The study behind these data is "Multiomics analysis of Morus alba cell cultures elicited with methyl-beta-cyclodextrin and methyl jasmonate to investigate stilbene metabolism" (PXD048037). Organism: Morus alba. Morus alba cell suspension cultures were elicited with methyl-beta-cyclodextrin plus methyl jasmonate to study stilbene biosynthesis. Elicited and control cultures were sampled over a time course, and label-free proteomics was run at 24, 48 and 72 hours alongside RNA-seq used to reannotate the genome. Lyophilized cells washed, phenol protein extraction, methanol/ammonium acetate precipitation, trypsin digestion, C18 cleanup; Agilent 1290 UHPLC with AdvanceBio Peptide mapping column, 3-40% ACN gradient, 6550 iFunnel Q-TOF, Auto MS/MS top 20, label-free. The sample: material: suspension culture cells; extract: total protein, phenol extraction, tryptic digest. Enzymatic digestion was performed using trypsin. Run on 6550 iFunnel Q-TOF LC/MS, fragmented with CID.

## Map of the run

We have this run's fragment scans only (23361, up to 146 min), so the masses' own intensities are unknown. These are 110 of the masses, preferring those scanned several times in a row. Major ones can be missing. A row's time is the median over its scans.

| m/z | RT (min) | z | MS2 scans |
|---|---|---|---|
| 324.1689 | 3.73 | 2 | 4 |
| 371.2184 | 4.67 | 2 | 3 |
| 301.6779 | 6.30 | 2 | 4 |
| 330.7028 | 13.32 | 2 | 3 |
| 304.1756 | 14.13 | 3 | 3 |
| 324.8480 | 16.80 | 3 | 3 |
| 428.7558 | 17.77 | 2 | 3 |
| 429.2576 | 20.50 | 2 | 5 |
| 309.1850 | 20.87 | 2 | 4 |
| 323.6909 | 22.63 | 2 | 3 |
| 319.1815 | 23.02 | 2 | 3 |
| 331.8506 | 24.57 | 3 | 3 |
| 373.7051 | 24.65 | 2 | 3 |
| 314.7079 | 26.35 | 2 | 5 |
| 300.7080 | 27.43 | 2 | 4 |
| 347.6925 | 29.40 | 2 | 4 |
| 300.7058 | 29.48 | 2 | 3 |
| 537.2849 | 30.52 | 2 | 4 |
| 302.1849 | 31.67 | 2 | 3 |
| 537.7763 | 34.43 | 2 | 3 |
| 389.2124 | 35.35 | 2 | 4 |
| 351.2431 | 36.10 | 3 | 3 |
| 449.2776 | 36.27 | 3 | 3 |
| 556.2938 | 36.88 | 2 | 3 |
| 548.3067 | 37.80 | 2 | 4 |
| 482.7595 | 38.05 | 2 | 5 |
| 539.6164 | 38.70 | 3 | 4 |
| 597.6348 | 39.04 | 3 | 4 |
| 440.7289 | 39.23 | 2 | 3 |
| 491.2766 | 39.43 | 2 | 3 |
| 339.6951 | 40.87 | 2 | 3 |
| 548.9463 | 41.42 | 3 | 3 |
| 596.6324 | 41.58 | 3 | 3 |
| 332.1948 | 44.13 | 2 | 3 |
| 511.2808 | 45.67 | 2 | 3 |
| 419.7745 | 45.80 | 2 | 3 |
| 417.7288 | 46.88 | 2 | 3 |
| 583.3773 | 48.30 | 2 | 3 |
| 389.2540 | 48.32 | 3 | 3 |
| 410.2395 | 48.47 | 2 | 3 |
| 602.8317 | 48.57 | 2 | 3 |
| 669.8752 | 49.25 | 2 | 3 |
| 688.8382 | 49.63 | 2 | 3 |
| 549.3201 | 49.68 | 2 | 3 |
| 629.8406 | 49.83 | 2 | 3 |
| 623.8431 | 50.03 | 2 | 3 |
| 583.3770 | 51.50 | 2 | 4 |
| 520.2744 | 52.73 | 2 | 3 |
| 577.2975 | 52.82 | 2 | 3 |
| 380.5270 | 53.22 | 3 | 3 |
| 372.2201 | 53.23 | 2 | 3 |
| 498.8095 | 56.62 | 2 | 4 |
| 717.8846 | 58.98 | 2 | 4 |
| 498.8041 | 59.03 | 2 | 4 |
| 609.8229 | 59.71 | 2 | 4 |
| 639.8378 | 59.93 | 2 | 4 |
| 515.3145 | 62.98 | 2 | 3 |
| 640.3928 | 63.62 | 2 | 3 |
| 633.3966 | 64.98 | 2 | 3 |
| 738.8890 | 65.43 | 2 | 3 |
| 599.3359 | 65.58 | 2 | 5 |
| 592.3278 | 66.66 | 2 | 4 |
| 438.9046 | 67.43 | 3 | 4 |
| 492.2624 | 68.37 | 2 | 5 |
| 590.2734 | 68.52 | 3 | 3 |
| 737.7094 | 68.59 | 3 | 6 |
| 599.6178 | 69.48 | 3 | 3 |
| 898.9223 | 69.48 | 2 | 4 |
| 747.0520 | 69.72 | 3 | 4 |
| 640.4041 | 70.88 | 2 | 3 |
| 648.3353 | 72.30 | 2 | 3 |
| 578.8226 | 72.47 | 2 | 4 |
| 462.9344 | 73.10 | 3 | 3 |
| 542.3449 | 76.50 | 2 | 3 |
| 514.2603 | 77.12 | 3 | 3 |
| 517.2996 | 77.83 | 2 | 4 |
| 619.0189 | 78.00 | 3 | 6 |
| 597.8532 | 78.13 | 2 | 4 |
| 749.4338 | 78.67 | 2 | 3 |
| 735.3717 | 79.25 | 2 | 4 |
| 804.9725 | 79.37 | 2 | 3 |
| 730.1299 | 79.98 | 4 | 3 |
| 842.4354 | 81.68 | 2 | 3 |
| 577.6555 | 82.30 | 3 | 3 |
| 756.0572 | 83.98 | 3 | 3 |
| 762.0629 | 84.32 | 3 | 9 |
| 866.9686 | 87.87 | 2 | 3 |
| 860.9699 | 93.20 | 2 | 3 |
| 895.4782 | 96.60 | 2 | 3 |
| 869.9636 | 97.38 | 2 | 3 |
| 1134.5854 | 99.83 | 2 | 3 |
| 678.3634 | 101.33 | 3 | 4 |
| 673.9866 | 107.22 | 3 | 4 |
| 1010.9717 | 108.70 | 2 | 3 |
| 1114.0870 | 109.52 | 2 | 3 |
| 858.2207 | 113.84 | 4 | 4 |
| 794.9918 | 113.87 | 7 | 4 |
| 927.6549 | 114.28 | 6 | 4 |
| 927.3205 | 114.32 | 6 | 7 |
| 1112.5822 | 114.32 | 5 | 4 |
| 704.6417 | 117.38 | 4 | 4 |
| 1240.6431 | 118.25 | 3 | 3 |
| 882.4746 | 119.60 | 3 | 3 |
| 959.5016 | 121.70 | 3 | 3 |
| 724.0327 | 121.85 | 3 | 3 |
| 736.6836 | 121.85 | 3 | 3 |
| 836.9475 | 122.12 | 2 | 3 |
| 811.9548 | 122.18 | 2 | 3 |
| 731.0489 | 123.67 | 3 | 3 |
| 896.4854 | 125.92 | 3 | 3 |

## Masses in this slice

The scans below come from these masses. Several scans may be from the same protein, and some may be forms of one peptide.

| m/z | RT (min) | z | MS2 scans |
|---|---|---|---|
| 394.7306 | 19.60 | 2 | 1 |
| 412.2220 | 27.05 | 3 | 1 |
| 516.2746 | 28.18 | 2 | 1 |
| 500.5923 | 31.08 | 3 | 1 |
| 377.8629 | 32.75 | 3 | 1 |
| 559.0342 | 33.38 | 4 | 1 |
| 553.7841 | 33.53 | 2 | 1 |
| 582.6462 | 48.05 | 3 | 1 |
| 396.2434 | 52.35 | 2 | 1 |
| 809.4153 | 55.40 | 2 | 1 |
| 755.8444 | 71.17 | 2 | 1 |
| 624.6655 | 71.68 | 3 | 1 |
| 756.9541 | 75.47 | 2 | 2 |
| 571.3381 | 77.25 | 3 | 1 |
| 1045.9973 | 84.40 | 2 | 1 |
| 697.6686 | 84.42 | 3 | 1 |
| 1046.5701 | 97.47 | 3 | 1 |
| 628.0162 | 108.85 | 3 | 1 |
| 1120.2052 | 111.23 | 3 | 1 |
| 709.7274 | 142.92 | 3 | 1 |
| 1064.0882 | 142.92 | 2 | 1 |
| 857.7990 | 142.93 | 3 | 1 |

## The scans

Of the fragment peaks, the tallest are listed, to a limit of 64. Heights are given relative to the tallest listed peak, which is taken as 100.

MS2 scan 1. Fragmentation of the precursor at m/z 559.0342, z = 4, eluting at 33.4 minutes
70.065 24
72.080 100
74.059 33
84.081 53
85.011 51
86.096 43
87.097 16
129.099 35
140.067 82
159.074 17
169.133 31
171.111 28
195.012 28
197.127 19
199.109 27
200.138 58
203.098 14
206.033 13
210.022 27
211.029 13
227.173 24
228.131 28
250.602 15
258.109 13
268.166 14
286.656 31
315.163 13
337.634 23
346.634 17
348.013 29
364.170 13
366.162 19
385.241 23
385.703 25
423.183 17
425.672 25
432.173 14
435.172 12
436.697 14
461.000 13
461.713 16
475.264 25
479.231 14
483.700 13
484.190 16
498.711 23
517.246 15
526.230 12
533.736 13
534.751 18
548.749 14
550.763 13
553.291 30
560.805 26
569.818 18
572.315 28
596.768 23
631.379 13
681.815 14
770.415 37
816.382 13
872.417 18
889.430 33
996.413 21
Assignments: 475.264 (y5+) | 572.315 (y6+ +P) | 286.656 (y6++) | 770.415 (y8+ +PT) | 569.818 (y12++) | 996.413 (b11+) | 498.711 (b11++) | 596.768 (b13++ +VP) | 681.815 (b15++ +VA) | 560.805 (y12-H2O++) | 425.672 (b9-H2O++) | 268.166 (internal PVA) | 70.065 (P immonium) | 72.080 (V immonium) | 74.059 (T immonium)
Proposed peptide: HHSSSSSASAGVPVATPTPTAGAR 0.90
From: UspA domain-containing protein (L484_000044, W9SF43, Morus notabilis)

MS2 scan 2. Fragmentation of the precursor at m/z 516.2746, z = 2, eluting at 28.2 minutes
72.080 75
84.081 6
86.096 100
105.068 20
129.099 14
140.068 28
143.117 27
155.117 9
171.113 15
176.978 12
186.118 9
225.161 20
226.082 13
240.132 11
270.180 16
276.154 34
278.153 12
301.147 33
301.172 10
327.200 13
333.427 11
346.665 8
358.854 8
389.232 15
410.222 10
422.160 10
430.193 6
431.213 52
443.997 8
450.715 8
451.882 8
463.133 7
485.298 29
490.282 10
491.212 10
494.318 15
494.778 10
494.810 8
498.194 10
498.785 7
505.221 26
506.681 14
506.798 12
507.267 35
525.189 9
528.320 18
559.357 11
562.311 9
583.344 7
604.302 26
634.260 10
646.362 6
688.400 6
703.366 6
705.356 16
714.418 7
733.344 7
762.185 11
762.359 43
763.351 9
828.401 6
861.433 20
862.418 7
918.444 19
Assignments: 505.221 (y5+) | 604.302 (y6+ +V) | 762.359 (y8+ +GT) | 861.433 (y9+ +V) | 431.213 (y9++) | 918.444 (y10+ +G) | 171.113 (b2+ +LG) | 270.180 (b3+ +V) | 327.200 (b4+ +G) | 828.401 (b9+) | 301.147 (y3-H2O+) | 430.193 (y4-H2O+) | 450.715 (y10-H2O++) | 143.117 (a2+) | 507.267 (parent-H2O++) | 72.080 (V immonium) | 84.081 (K-NH3 immonium) | 86.096 (L/I immonium)
Proposed peptide: LGVGTVGEDGK 0.99
From: Inosine-5'-monophosphate dehydrogenase (L484_019247, W9RD41, Morus notabilis)

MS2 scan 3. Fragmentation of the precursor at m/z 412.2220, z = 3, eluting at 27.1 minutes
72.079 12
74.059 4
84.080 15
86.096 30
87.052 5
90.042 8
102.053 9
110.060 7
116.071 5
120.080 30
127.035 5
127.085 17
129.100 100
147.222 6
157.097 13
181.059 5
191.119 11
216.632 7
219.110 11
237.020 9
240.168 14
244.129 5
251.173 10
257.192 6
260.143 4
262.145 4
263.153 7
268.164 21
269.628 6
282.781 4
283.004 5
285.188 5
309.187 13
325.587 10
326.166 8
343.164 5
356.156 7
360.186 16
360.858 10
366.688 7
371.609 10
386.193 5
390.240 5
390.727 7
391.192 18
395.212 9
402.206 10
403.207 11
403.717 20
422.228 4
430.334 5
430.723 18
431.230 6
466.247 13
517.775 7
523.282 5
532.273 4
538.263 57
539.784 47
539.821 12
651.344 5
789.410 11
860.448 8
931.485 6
Assignments: 74.059 (y1++ +K) | 390.240 (y3+ +DK) | 309.187 (y5++ +VQ) | 789.410 (y7+ +GD) | 395.212 (y7++) | 860.448 (y8+ +A) | 430.723 (y8++) | 931.485 (y9+ +A) | 466.247 (y9++) | 539.784 (y10++ +F) | 157.097 (b2+ +GV) | 129.100 (a2+) | 343.164 (internal DVQ) | 72.079 (V immonium) | 84.080 (K-NH3 immonium) | 120.080 (F immonium)
Proposed peptide: GVFAAGDVQDKK 0.99
From: Thioredoxin reductase 2 (L484_007054, W9RKP0, Morus notabilis)

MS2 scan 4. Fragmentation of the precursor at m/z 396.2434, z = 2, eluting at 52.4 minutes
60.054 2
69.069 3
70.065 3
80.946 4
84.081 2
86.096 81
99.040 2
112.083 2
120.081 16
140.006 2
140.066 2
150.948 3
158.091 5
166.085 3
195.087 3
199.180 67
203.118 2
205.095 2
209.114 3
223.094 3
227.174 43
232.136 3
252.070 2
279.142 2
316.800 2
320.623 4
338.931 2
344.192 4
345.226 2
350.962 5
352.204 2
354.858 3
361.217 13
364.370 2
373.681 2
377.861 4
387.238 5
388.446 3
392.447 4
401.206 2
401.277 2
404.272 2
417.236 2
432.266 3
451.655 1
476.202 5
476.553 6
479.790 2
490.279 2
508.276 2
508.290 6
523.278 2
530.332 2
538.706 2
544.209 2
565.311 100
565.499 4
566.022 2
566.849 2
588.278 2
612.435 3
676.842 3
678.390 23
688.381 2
Assignments: 361.217 (y3+ +VSR) | 508.290 (y4+ +F) | 565.311 (y5+ +G) | 678.390 (y6+ +L) | 227.174 (b2+ +LL) | 530.332 (b5+ +GFV) | 158.091 (y1-NH3+) | 344.192 (y3-NH3+) | 490.279 (y4-H2O+) | 199.180 (a2+) | 387.238 (parent-H2O++) | 205.095 (internal GF) | 86.096 (L/I immonium) | 120.081 (F immonium)
Proposed peptide: LLGFVSR 0.98
From: Inosine-5'-monophosphate dehydrogenase (L484_019247, W9RD41, Morus notabilis)

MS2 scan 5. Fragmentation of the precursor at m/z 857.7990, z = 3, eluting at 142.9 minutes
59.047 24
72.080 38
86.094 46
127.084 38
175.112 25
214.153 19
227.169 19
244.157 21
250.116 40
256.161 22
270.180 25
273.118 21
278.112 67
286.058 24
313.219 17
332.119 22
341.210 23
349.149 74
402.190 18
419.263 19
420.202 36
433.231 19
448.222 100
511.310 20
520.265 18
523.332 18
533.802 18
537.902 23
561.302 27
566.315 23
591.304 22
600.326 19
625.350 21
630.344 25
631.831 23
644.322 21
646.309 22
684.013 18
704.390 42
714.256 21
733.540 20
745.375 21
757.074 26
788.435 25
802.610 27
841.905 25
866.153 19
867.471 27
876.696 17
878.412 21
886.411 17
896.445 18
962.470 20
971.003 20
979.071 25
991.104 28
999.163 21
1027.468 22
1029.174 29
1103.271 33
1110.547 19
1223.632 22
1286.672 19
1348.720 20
Assignments: 420.202 (y4+) | 591.304 (y5+ +K[+43.0058]) | 704.390 (y6+ +L) | 867.471 (y7+ +Y) | 1110.547 (y9+ +GW) | 1223.632 (y10+ +L) | 278.112 (b2+ +NY) | 349.149 (b3+ +A) | 448.222 (b4+ +V) | 561.302 (b5+ +I) | 788.435 (b8+ +AGV) | 1348.720 (b14+) | 332.119 (b3-NH3+) | 250.116 (a2+) | 270.180 (internal GVI) | 72.080 (V immonium) | 86.094 (L/I immonium)
Proposed peptide: NYAVIAGVITAFGALGWYLK[+43.0058]GSEK 0.30 or NYAVIAGVITAFGALGWYLKGSEK[+43.0058] 0.10
Same sequence; the site is what is uncertain.
From: Uncharacterized protein (L484_022329, W9QJ52, Morus notabilis), if the peptide is right

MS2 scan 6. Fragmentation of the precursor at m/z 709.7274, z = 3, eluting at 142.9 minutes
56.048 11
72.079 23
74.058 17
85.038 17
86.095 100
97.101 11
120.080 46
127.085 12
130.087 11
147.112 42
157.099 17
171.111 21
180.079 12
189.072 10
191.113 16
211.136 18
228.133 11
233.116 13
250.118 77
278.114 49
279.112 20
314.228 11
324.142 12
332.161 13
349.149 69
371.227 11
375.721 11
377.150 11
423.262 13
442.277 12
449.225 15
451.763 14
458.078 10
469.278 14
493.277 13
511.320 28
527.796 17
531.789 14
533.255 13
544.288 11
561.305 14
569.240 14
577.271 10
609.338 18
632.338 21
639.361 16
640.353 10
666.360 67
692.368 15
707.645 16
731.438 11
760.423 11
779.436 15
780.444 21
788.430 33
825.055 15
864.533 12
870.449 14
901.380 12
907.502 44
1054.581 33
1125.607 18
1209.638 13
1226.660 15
Assignments: 147.112 (y1+ +K) | 423.262 (y3+ +YL) | 609.338 (y4+ +W) | 666.360 (y5+ +G) | 779.436 (y6+ +L) | 907.502 (y8+ +GA) | 1054.581 (y9+ +F) | 527.796 (y9++) | 1125.607 (y10+ +A) | 1226.660 (y11+ +T) | 278.114 (b2+ +NY) | 349.149 (b3+ +A) | 561.305 (b5+ +VI) | 632.338 (b6+ +A) | 788.430 (b8+ +GV) | 130.087 (y1-NH3+) | 1209.638 (y11-NH3+) | 250.118 (a2+) | 171.111 (internal AV) | 228.133 (internal AGV) | 371.227 (internal GVIT) | 72.079 (V immonium) | 86.095 (L/I immonium) | 120.080 (F immonium)
Proposed peptide: NYAVIAGVITAFGALGWYLK 0.99
From: Uncharacterized protein (L484_022329, W9QJ52, Morus notabilis)

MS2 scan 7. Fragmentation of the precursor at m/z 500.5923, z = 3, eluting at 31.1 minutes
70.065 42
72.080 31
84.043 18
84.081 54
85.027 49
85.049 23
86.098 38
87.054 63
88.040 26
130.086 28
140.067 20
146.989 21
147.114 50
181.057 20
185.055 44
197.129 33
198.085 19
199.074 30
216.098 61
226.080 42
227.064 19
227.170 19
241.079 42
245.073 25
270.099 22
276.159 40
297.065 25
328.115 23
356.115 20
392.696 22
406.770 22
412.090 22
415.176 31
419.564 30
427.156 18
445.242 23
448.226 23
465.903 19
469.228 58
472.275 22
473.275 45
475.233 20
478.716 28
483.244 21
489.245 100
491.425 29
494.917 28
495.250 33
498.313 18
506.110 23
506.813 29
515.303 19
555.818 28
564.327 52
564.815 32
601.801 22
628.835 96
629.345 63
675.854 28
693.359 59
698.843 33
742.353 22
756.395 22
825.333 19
Assignments: 147.114 (y1+ +K) | 276.159 (y2+ +E) | 472.275 (y4+ +PV) | 406.770 (y7++ +VIK) | 506.813 (y9++ +EA) | 564.327 (y10++ +D) | 628.835 (y11++ +E) | 419.564 (y11+++) | 693.359 (y12++ +E) | 130.086 (y1-NH3+) | 555.818 (y10-NH3++) | 226.080 (b2-H2O+) | 227.064 (b2-NH3+) | 356.115 (b3-NH3+) | 87.054 (a1+) | 216.098 (a2+) | 494.917 (parent-NH3+++) | 70.065 (P immonium) | 72.080 (V immonium) | 84.081 (K-NH3 immonium) | 86.098 (L/I immonium) | 88.040 (D immonium) | 495.250 (parent-NH3+++ isotope)
Proposed peptide: NEEDEAVIKPVEK 0.99
From: UspA domain-containing protein (L484_000044, W9SF43, Morus notabilis)

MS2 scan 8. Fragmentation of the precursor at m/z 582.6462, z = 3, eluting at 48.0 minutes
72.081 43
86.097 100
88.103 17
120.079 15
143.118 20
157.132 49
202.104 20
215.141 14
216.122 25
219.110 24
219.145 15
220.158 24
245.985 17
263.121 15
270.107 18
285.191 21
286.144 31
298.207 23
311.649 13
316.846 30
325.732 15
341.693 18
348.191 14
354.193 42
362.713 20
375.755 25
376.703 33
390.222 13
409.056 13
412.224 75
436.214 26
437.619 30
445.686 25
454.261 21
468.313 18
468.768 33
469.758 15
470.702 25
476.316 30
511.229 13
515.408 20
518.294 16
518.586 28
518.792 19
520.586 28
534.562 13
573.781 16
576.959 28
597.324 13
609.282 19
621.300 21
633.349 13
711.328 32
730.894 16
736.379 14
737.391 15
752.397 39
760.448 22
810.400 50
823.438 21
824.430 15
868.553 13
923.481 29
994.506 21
Assignments: 711.328 (y6+) | 810.400 (y7+ +V) | 923.481 (y8+ +L) | 994.506 (y9+ +A) | 752.397 (b7+) | 376.703 (b7++) | 823.438 (b8+ +A) | 412.224 (b8++) | 468.768 (b9++ +L) | 518.294 (b10++ +V) | 219.110 (b4-NH3++) | 621.300 (b6-H2O+) | 311.649 (b6-NH3++) | 576.959 (parent-NH3+++) | 72.081 (V immonium) | 86.097 (L/I immonium) | 518.792 (b10++ isotope)
Proposed peptide: KHTSNALALVNSYAEK 0.90
From: 21 kDa protein (L484_011998, W9RGV6, Morus notabilis)

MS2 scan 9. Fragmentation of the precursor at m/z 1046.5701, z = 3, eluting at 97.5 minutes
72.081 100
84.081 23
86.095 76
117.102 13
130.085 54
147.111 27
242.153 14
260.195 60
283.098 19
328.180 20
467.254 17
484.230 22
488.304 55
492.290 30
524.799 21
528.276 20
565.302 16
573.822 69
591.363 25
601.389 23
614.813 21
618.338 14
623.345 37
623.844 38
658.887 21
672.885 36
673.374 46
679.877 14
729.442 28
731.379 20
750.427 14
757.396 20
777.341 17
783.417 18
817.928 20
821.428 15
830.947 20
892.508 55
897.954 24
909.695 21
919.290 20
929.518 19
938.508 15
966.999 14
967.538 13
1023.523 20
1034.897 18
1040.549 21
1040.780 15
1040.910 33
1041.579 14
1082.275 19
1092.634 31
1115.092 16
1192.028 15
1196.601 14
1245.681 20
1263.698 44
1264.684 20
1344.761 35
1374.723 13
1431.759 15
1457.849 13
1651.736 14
Assignments: 147.111 (y1+ +K) | 260.195 (y2+ +I) | 488.304 (y4+ +DL) | 601.389 (y5+ +I) | 729.442 (y6+ +Q) | 892.508 (y7+ +Y) | 1092.634 (y9+ +SI) | 1263.698 (y11+ +GN) | 783.417 (y14++ +SSQ) | 242.153 (b2+ +LQ) | 492.290 (b4+ +HL) | 591.363 (b5+ +V) | 467.254 (b9++) | 573.822 (b11++ +NV) | 1245.681 (b12+ +V) | 623.345 (b12++) | 1344.761 (b13+ +V) | 672.885 (b13++) | 1457.849 (b14+ +I) | 1023.523 (b20++) | 130.085 (y1-NH3+) | 623.844 (y11-NH3++) | 1374.723 (y12-NH3+) | 731.379 (y13-NH3++) | 565.302 (b11-NH3++) | 1115.092 (b22-NH3++) | 1196.601 (b23-NH3++) | 1040.549 (parent-H2O+++) | 1040.910 (parent-NH3+++) | 72.081 (V immonium) | 84.081 (K-NH3 immonium) | 86.095 (L/I immonium)
Proposed peptide: LQHLVGDGINVVVIDSSQGNSIYQIDLIK 0.99
From: Inosine-5'-monophosphate dehydrogenase (L484_019247, W9RD41, Morus notabilis)

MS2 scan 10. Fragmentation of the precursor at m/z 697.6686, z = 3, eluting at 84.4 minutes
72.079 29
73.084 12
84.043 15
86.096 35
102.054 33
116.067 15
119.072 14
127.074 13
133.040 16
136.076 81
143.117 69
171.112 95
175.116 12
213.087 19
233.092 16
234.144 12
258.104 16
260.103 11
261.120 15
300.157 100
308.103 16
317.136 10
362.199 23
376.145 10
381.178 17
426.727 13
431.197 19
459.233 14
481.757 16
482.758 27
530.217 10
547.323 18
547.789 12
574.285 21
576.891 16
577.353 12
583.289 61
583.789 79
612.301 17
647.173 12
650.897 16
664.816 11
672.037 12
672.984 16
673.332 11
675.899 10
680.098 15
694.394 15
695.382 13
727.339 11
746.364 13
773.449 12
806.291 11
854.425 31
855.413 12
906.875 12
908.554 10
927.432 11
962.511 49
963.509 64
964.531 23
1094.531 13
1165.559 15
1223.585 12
Assignments: 175.116 (y1+ +R) | 547.323 (y5+) | 694.394 (y6+ +F) | 854.425 (y7+ +C[+57.0215]) | 1165.559 (y10+ +PDV) | 583.289 (y10++) | 664.816 (y11++ +Y) | 574.285 (y10-H2O++) | 72.079 (V immonium) | 86.096 (L/I immonium) | 136.076 (Y immonium) | 583.789 (y10++ isotope)
Proposed peptide: TSC[+57.0215]VTTLYPDVC[+57.0215]FTALSR 0.90
From: 21 kDa protein (L484_011998, W9RGV6, Morus notabilis)

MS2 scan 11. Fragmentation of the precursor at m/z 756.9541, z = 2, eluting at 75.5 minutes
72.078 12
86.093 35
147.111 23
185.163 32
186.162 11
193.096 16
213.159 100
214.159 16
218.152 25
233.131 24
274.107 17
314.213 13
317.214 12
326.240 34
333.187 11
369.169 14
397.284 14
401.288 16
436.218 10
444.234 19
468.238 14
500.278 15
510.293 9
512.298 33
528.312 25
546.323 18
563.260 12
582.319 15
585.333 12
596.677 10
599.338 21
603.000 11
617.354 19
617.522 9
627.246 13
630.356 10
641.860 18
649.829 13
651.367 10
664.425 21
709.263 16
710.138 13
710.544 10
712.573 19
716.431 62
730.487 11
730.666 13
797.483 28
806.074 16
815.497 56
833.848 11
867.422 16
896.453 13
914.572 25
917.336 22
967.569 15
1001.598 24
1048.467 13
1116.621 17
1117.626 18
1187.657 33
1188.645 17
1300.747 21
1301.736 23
Assignments: 147.111 (y1+ +K) | 218.152 (y2+ +A) | 317.214 (y3+ +V) | 546.323 (y6+ +TGA) | 617.354 (y7+ +A) | 716.431 (y8+ +V) | 815.497 (y9+ +V) | 914.572 (y10+ +V) | 1001.598 (y11+ +S) | 1116.621 (y12+ +D) | 1187.657 (y13+ +A) | 1300.747 (y14+ +L) | 213.159 (b2+ +LV) | 326.240 (b3+ +L) | 397.284 (b4+ +A) | 512.298 (b5+ +D) | 599.338 (b6+ +S) | 797.483 (b8+ +VV) | 967.569 (b10+ +VA) | 528.312 (y6-H2O+) | 585.333 (y13-H2O++) | 641.860 (y14-H2O++) | 185.163 (a2+) | 72.078 (V immonium) | 1117.626 (y12+ isotope)
Proposed peptide: LVLADSVVVATGAVAK 0.99
From: Thioredoxin reductase 2 (L484_007054, W9RKP0, Morus notabilis)

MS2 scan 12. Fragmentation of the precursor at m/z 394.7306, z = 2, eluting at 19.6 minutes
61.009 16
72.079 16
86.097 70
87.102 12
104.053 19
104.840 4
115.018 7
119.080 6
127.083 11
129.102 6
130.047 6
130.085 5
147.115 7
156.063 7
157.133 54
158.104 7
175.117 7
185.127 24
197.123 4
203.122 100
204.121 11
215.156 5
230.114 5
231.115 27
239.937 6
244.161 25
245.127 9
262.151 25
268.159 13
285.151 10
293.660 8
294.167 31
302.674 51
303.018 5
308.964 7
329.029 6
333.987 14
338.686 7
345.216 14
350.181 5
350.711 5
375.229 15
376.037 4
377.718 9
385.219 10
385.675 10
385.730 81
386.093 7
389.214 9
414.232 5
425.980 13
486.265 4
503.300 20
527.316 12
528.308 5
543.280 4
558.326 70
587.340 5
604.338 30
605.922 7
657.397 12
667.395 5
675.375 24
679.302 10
Assignments: 175.117 (y1+ +R) | 262.151 (y2+ +S) | 375.229 (y3+ +L) | 604.338 (y5+ +TQ) | 302.674 (y5++) | 675.375 (y6+ +A) | 185.127 (b2+ +LA) | 414.232 (b4+ +TQ) | 527.316 (b5+ +L) | 245.127 (y2-NH3+) | 486.265 (y4-NH3+) | 157.133 (a2+) | 385.730 (parent-H2O++) | 230.114 (internal TQ) | 86.097 (L/I immonium)
Proposed peptide: LATQLSR 0.90
From: Inosine-5'-monophosphate dehydrogenase (L484_019247, W9RD41, Morus notabilis)

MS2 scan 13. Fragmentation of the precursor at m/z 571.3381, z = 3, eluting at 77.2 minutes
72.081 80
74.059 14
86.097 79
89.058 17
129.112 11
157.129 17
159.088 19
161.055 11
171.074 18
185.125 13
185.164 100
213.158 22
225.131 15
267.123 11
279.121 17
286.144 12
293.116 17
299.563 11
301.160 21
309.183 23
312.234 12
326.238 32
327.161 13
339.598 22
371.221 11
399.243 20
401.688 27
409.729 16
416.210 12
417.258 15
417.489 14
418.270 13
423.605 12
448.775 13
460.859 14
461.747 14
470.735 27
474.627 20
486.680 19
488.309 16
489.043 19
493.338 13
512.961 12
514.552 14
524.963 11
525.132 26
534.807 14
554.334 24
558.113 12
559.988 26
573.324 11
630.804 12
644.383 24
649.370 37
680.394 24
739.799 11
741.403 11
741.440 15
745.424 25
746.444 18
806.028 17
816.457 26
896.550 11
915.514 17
Assignments: 417.258 (y3+ +AK[+43.0058]R) | 644.383 (y6+ +GAV) | 745.424 (y7+ +T) | 816.457 (y8+ +A) | 915.514 (y9+ +V) | 213.158 (b2+ +LV) | 326.238 (b3+ +L) | 896.550 (b9+) | 399.243 (y3-H2O+) | 649.370 (y13-H2O++) | 680.394 (b7-H2O+) | 185.164 (a2+) | 72.081 (V immonium) | 74.059 (T immonium) | 86.097 (L/I immonium) | 129.112 (R immonium)
Proposed peptide: LVLADSVVVATGAVAK[+43.0058]R 0.40
From: Thioredoxin reductase 2 (L484_007054, W9RKP0, Morus notabilis), if the peptide is right

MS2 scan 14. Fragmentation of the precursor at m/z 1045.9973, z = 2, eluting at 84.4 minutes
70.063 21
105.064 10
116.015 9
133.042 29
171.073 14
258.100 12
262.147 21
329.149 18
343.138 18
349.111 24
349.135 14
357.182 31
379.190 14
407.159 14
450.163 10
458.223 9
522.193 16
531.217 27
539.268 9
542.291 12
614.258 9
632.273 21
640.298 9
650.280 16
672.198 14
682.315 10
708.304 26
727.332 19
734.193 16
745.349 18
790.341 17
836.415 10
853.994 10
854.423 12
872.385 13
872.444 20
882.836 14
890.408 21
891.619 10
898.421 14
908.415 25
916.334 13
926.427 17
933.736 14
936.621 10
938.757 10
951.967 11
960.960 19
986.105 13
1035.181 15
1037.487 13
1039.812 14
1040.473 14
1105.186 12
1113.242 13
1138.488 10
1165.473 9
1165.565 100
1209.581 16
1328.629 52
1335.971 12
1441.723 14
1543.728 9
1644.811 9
Assignments: 262.147 (y2+ +SR) | 854.423 (y7+) | 1165.565 (y10+ +PDV) | 1328.629 (y11+ +Y) | 1441.723 (y12+ +L) | 951.967 (y16++) | 349.111 (b3+ +TSC[+57.0215]) | 650.280 (b6+ +VTT) | 926.427 (b8+ +LY) | 1138.488 (b10+ +PD) | 836.415 (y7-H2O+) | 531.217 (b5-H2O+) | 632.273 (b6-H2O+) | 745.349 (b7-H2O+) | 908.415 (b8-H2O+) | 1037.487 (parent-NH3++) | 70.063 (P immonium) | 133.042 (C(cam) immonium)
Proposed peptide: TSC[+57.0215]VTTLYPDVC[+57.0215]FTALSR 0.90
From: 21 kDa protein (L484_011998, W9RGV6, Morus notabilis)

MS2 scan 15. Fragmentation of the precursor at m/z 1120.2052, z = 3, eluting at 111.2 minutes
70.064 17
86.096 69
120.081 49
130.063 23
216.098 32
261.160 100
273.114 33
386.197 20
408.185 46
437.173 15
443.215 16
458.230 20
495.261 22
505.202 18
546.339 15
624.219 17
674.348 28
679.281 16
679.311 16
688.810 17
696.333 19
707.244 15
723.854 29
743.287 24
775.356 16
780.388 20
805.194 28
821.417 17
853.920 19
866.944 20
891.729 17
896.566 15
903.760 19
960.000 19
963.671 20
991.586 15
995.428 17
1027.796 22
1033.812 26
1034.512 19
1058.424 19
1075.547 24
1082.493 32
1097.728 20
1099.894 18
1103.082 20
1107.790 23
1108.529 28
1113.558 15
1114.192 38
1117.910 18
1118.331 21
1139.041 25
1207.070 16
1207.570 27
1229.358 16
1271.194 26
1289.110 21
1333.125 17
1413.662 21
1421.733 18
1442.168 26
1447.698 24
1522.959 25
Assignments: 674.348 (y6+) | 821.417 (y7+ +F) | 723.854 (y12++) | 780.388 (y13++ +L) | 853.920 (y14++ +F) | 960.000 (y16++ +VI) | 1207.070 (y20++) | 1413.662 (y23++ +YSY) | 261.160 (b2+ +LF) | 696.333 (b6+) | 1442.168 (b24++) | 458.230 (y4-H2O+) | 679.311 (b6-NH3+) | 1114.192 (parent-H2O+++) | 443.215 (internal DDVI) | 70.064 (P immonium) | 86.096 (L/I immonium) | 120.081 (F immonium) | 1207.570 (y20++ isotope)
Proposed peptide: LFSQGYSYTYDDVIFLPHYIDFPTDSVR 0.90
From: Inosine-5'-monophosphate dehydrogenase (L484_019247, W9RD41, Morus notabilis)

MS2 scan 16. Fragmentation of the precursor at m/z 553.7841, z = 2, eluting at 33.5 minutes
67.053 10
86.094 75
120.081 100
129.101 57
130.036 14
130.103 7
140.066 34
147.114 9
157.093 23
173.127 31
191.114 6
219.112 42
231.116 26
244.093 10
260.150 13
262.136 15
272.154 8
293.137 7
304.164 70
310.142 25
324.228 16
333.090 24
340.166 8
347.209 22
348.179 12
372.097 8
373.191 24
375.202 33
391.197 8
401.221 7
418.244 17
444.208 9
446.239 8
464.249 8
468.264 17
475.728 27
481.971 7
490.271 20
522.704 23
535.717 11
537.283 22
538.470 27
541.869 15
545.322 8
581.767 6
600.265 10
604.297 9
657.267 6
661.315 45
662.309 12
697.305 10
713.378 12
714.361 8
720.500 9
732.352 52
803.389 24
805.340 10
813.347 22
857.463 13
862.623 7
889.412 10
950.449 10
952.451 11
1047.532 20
Relative to scan 3, the neutral mass is about 128.09 Da lighter. Moved by the same mass, divided by the ion's charge: scan 3's y7+ to 661.315 (y6+ here), y8+ to 732.352 (y7+ here), y9+ to 803.389 (y8+ here), y10++ to 475.728 (y9++ here).
Assignments: 147.114 (y1+ +K) | 262.136 (y2+ +D) | 604.297 (y5+ +DVQ) | 661.315 (y6+ +G) | 732.352 (y7+ +A) | 803.389 (y8+ +A) | 950.449 (y9+ +F) | 475.728 (y9++) | 304.164 (b3+ +GVF) | 375.202 (b4+ +A) | 446.239 (b5+ +A) | 129.101 (a2+) | 347.209 (a4+) | 418.244 (a5+) | 244.093 (internal AGD) | 120.081 (F immonium) | 130.103 (a2+ isotope)
Proposed peptide: GVFAAGDVQDK 0.90
From: Thioredoxin reductase 2 (L484_007054, W9RKP0, Morus notabilis)

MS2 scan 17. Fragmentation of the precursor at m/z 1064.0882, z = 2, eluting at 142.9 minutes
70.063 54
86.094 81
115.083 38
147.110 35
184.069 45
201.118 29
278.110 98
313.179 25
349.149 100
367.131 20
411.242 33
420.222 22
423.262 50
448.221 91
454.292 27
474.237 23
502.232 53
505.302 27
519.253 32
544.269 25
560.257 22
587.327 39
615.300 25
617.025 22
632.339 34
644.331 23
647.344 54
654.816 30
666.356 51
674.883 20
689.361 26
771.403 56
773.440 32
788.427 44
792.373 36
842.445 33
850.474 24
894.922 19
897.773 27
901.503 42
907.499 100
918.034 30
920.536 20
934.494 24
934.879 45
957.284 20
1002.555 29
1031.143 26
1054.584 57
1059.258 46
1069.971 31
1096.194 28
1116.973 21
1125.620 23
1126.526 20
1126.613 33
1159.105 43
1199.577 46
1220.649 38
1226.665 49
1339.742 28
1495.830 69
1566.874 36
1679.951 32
The same neutral mass as scan 6, in a different charge state and at about the same time. The peaks in common include scan 6's b8+, y1+, y3+, y5+, y8+, y9+, y10+ and y11+.
Assignments: 147.110 (y1+ +K) | 423.262 (y3+ +YL) | 666.356 (y5+ +GW) | 850.474 (y7+ +AL) | 907.499 (y8+ +G) | 1054.584 (y9+ +F) | 1125.620 (y10+ +A) | 1226.665 (y11+ +T) | 1339.742 (y12+ +I) | 1495.830 (y14+ +GV) | 1566.874 (y15+ +A) | 1679.951 (y16+ +I) | 278.110 (b2+ +NY) | 349.149 (b3+ +A) | 448.221 (b4+ +V) | 632.339 (b6+ +IA) | 689.361 (b7+ +G) | 788.427 (b8+ +V) | 901.503 (b9+ +I) | 1002.555 (b10+ +T) | 1220.649 (b12+ +AF) | 544.269 (b5-NH3+) | 771.403 (b8-NH3+) | 420.222 (a4+) | 86.094 (L/I immonium)
Proposed peptide: NYAVIAGVITAFGALGWYLK 0.99
From: Uncharacterized protein (L484_022329, W9QJ52, Morus notabilis)

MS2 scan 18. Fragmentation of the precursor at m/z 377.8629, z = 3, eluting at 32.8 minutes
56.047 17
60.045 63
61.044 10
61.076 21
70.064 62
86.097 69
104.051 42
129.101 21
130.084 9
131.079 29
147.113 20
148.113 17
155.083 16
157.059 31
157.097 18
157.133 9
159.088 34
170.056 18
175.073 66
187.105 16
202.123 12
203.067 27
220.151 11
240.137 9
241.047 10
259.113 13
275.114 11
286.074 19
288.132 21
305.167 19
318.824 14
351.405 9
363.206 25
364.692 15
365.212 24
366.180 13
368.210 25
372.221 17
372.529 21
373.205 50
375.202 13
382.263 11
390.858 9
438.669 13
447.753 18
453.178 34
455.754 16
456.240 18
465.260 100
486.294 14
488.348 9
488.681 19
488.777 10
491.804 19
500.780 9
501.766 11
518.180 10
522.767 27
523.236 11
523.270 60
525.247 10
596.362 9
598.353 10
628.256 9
Assignments: 147.113 (y1+ +K) | 373.205 (y3+ +PE) | 187.105 (y3++) | 486.294 (y4+ +L) | 372.221 (y6++ +EK) | 465.260 (y7++ +W) | 522.767 (y8++ +D) | 203.067 (b2+ +SD) | 518.180 (b4+ +WE) | 129.101 (y1-H2O+) | 130.084 (y1-NH3+) | 363.206 (y6-H2O++) | 60.045 (a1+) | 175.073 (a2+) | 70.064 (P immonium) | 86.097 (L/I immonium)
Proposed peptide: SDWEKLPEK 0.99
From: Inosine-5'-monophosphate dehydrogenase (L484_019247, W9RD41, Morus notabilis)

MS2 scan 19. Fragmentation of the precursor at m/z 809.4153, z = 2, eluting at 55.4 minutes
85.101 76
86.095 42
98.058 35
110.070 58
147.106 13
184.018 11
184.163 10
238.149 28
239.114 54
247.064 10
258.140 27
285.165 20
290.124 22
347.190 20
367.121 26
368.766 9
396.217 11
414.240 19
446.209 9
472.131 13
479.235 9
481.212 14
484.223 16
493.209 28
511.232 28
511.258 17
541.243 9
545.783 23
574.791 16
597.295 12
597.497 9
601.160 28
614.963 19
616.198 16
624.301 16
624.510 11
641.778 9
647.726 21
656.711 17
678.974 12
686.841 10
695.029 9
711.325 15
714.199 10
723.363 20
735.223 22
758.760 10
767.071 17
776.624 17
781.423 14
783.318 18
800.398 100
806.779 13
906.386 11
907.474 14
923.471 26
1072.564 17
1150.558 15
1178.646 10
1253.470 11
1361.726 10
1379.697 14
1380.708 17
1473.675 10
Against scan 8, the neutral mass is about 128.10 Da lighter. Recurring here: that scan's y6+ and y8+. Moved by the same mass: that scan's b7+ to 624.301 (b6+ here).
Assignments: 347.190 (y3+ +AEK) | 597.295 (y5+ +SY) | 711.325 (y6+ +N) | 923.471 (y8+ +LV) | 1178.646 (y11+ +ALA) | 1379.697 (y13+ +SN) | 239.114 (b2+ +HT) | 511.232 (b5+ +SNA) | 624.301 (b6+ +L) | 258.140 (y2-H2O+) | 1361.726 (y13-H2O+) | 493.209 (b5-H2O+) | 545.783 (b11-H2O++) | 800.398 (parent-H2O++) | 86.095 (L/I immonium) | 110.070 (H immonium) | 1380.708 (y13+ isotope)
Proposed peptide: HTSNALALVNSYAEK 0.99
From: 21 kDa protein (L484_011998, W9RGV6, Morus notabilis)

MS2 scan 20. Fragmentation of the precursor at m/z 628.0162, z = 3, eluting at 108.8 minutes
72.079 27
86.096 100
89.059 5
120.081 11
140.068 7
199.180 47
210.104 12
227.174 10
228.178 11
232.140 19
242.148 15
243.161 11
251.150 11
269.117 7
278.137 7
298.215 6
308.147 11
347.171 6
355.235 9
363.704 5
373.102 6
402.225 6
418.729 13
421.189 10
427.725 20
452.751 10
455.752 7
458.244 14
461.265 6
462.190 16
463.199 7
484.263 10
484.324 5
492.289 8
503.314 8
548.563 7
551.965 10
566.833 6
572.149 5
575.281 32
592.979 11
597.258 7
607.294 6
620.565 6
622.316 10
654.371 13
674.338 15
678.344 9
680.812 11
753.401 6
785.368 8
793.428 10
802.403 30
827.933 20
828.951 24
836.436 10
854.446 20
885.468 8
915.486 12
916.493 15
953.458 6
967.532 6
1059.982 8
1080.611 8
Assignments: 232.140 (y2+ +GR) | 347.171 (y3+ +D) | 462.190 (y4+ +D) | 575.281 (y5+ +L) | 674.338 (y6+ +V) | 802.403 (y7+ +Q) | 915.486 (y8+ +L) | 458.244 (y8++) | 492.289 (b5+) | 753.401 (b7+ +FN) | 854.446 (b8+ +T) | 427.725 (b8++) | 967.532 (b9+ +L) | 484.263 (b9++) | 1080.611 (b10+ +L) | 654.371 (b12++ +QV) | 785.368 (y7-NH3+) | 828.951 (y15-NH3++) | 836.436 (b8-H2O+) | 418.729 (b8-H2O++) | 199.180 (internal LL-CO) | 227.174 (internal LL) | 242.148 (internal LQ) | 251.150 (internal HI) | 72.079 (V immonium) | 86.096 (L/I immonium) | 120.081 (F immonium)
Proposed peptide: AHIAVFNTLLQVLDDGR 0.90
From: Chaperone protein (L484_004713, W9RSC3, Morus notabilis)

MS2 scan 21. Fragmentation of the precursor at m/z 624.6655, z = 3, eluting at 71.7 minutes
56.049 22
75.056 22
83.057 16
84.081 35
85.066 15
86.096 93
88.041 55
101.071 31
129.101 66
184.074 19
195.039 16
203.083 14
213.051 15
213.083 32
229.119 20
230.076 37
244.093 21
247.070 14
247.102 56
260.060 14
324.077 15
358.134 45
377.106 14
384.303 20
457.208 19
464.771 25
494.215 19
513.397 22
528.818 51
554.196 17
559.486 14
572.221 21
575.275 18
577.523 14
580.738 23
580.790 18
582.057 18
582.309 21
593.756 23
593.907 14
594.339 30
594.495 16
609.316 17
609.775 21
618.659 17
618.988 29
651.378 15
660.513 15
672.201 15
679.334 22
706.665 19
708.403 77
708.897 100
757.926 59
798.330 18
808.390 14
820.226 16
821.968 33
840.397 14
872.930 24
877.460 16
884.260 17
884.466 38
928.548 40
Assignments: 928.548 (y8+) | 464.771 (y8++) | 528.818 (y9++ +K) | 594.339 (y10++ +M) | 708.403 (y12++ +DL) | 757.926 (y13++ +V) | 821.968 (y14++ +Q) | 230.076 (b2+ +ND) | 358.134 (b3+ +Q) | 457.208 (b4+ +V) | 572.221 (b5+ +D) | 213.051 (b2-NH3+) | 798.330 (b7-H2O+) | 618.659 (parent-H2O+++) | 618.988 (parent-NH3+++) | 84.081 (K-NH3 immonium) | 86.096 (L/I immonium) | 101.071 (Q immonium)
Proposed peptide: NDQVDLMKPDTTIILR 0.90
From: Single-stranded DNA binding protein Ssb-like OB fold domain-containing protein (L484_012156, W9R7A6, Morus notabilis)

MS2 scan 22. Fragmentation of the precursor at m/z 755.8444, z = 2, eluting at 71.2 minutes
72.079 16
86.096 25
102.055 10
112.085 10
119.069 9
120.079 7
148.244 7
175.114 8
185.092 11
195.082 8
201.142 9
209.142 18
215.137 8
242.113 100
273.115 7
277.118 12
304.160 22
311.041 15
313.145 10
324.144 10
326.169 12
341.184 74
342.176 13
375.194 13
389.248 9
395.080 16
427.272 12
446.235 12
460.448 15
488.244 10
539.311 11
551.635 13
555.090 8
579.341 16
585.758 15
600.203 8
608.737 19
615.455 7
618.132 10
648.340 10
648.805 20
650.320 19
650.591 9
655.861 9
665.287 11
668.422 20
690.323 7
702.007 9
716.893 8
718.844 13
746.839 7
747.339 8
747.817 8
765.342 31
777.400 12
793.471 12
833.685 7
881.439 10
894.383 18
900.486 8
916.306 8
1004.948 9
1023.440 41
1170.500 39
Assignments: 304.160 (y2+ +ER) | 375.194 (y3+ +A) | 446.235 (y4+ +A) | 650.320 (y6+ +GF) | 765.342 (y7+ +D) | 894.383 (y8+ +E) | 1023.440 (y9+ +E) | 1170.500 (y10+ +F) | 585.758 (y10++) | 185.092 (b2+ +[+42.0106]-AA) | 242.113 (b3+ +G) | 341.184 (b4+ +V) | 488.244 (b5+ +F) | 690.323 (y13-H2O++) | 746.839 (parent-H2O++) | 747.339 (parent-NH3++) | 277.118 (internal FE) | 72.079 (V immonium) | 102.055 (E immonium) | 112.085 (R-NH3 immonium) | 120.079 (F immonium)
Proposed peptide: [+42.0106]-AAGVFEEDGFAAER 0.99
From: Inosine-5'-monophosphate dehydrogenase (L484_019247, W9RD41, Morus notabilis)

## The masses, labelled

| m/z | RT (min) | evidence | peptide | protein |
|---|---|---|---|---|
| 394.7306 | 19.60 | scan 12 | LATQLSR | Inosine-5'-monophosphate dehydrogenase (W9RD41) |
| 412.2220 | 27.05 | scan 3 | GVFAAGDVQDKK | Thioredoxin reductase 2 (W9RKP0) |
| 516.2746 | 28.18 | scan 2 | LGVGTVGEDGK | Inosine-5'-monophosphate dehydrogenase (W9RD41) |
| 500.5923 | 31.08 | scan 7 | NEEDEAVIKPVEK | UspA domain-containing protein (W9SF43) |
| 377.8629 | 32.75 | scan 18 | SDWEKLPEK | Inosine-5'-monophosphate dehydrogenase (W9RD41) |
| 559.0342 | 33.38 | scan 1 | HHSSSSSASAGVPVATPTPTAGAR | UspA domain-containing protein (W9SF43) |
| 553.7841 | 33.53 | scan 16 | GVFAAGDVQDK | Thioredoxin reductase 2 (W9RKP0) |
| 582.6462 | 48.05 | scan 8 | KHTSNALALVNSYAEK | 21 kDa protein (W9RGV6) |
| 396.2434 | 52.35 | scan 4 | LLGFVSR | Inosine-5'-monophosphate dehydrogenase (W9RD41) |
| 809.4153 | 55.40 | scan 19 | HTSNALALVNSYAEK | 21 kDa protein (W9RGV6) |
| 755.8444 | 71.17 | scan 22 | [+42.0106]-AAGVFEEDGFAAER | Inosine-5'-monophosphate dehydrogenase (W9RD41) |
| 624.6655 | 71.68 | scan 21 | NDQVDLMKPDTTIILR | Single-stranded DNA binding protein Ssb-like OB fold domain-containing protein (W9R7A6) |
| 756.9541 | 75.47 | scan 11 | LVLADSVVVATGAVAK | Thioredoxin reductase 2 (W9RKP0) |
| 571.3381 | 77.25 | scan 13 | LVLADSVVVATGAVAK[+43.0058]R (only a guess) | Thioredoxin reductase 2 (W9RKP0), if the peptide is right |
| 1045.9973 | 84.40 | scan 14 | TSC[+57.0215]VTTLYPDVC[+57.0215]FTALSR | 21 kDa protein (W9RGV6) |
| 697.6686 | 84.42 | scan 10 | TSC[+57.0215]VTTLYPDVC[+57.0215]FTALSR | 21 kDa protein (W9RGV6) |
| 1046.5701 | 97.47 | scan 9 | LQHLVGDGINVVVIDSSQGNSIYQIDLIK | Inosine-5'-monophosphate dehydrogenase (W9RD41) |
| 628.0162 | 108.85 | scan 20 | AHIAVFNTLLQVLDDGR | Chaperone protein (W9RSC3) |
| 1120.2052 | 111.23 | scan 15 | LFSQGYSYTYDDVIFLPHYIDFPTDSVR | Inosine-5'-monophosphate dehydrogenase (W9RD41) |
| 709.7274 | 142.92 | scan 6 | NYAVIAGVITAFGALGWYLK | Uncharacterized protein (W9QJ52) |
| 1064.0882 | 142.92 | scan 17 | NYAVIAGVITAFGALGWYLK | Uncharacterized protein (W9QJ52) |
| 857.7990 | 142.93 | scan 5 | NYAVIAGVITAFGALGWYLK[+43.0058]GSEK (only a guess) | Uncharacterized protein (W9QJ52), if the peptide is right |

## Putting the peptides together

- Scans 1 and 7: 2 peptides of UspA domain-containing protein (L484_000044, W9SF43, Morus notabilis). These scans cover residues 31-54 and 244-256 of its 285 residues.
- Scans 2, 4, 9, 12, 15, 18 and 22: 7 peptides of Inosine-5'-monophosphate dehydrogenase (L484_019247, W9RD41, Morus notabilis). These scans cover residues 2-50, 144-159, 221-231 and 248-276 of its 500 residues.
- Scans 3, 11 and 16: 3 peptides of Thioredoxin reductase 2 (L484_007054, W9RKP0, Morus notabilis). These scans cover residues 159-174 and 328-339 of its 372 residues. Scan 13 may belong here too.
- Scans 8, 10, 14 and 19: 3 peptides of 21 kDa protein (L484_011998, W9RGV6, Morus notabilis). These scans cover residues 48-65 and 198-213 of its 216 residues.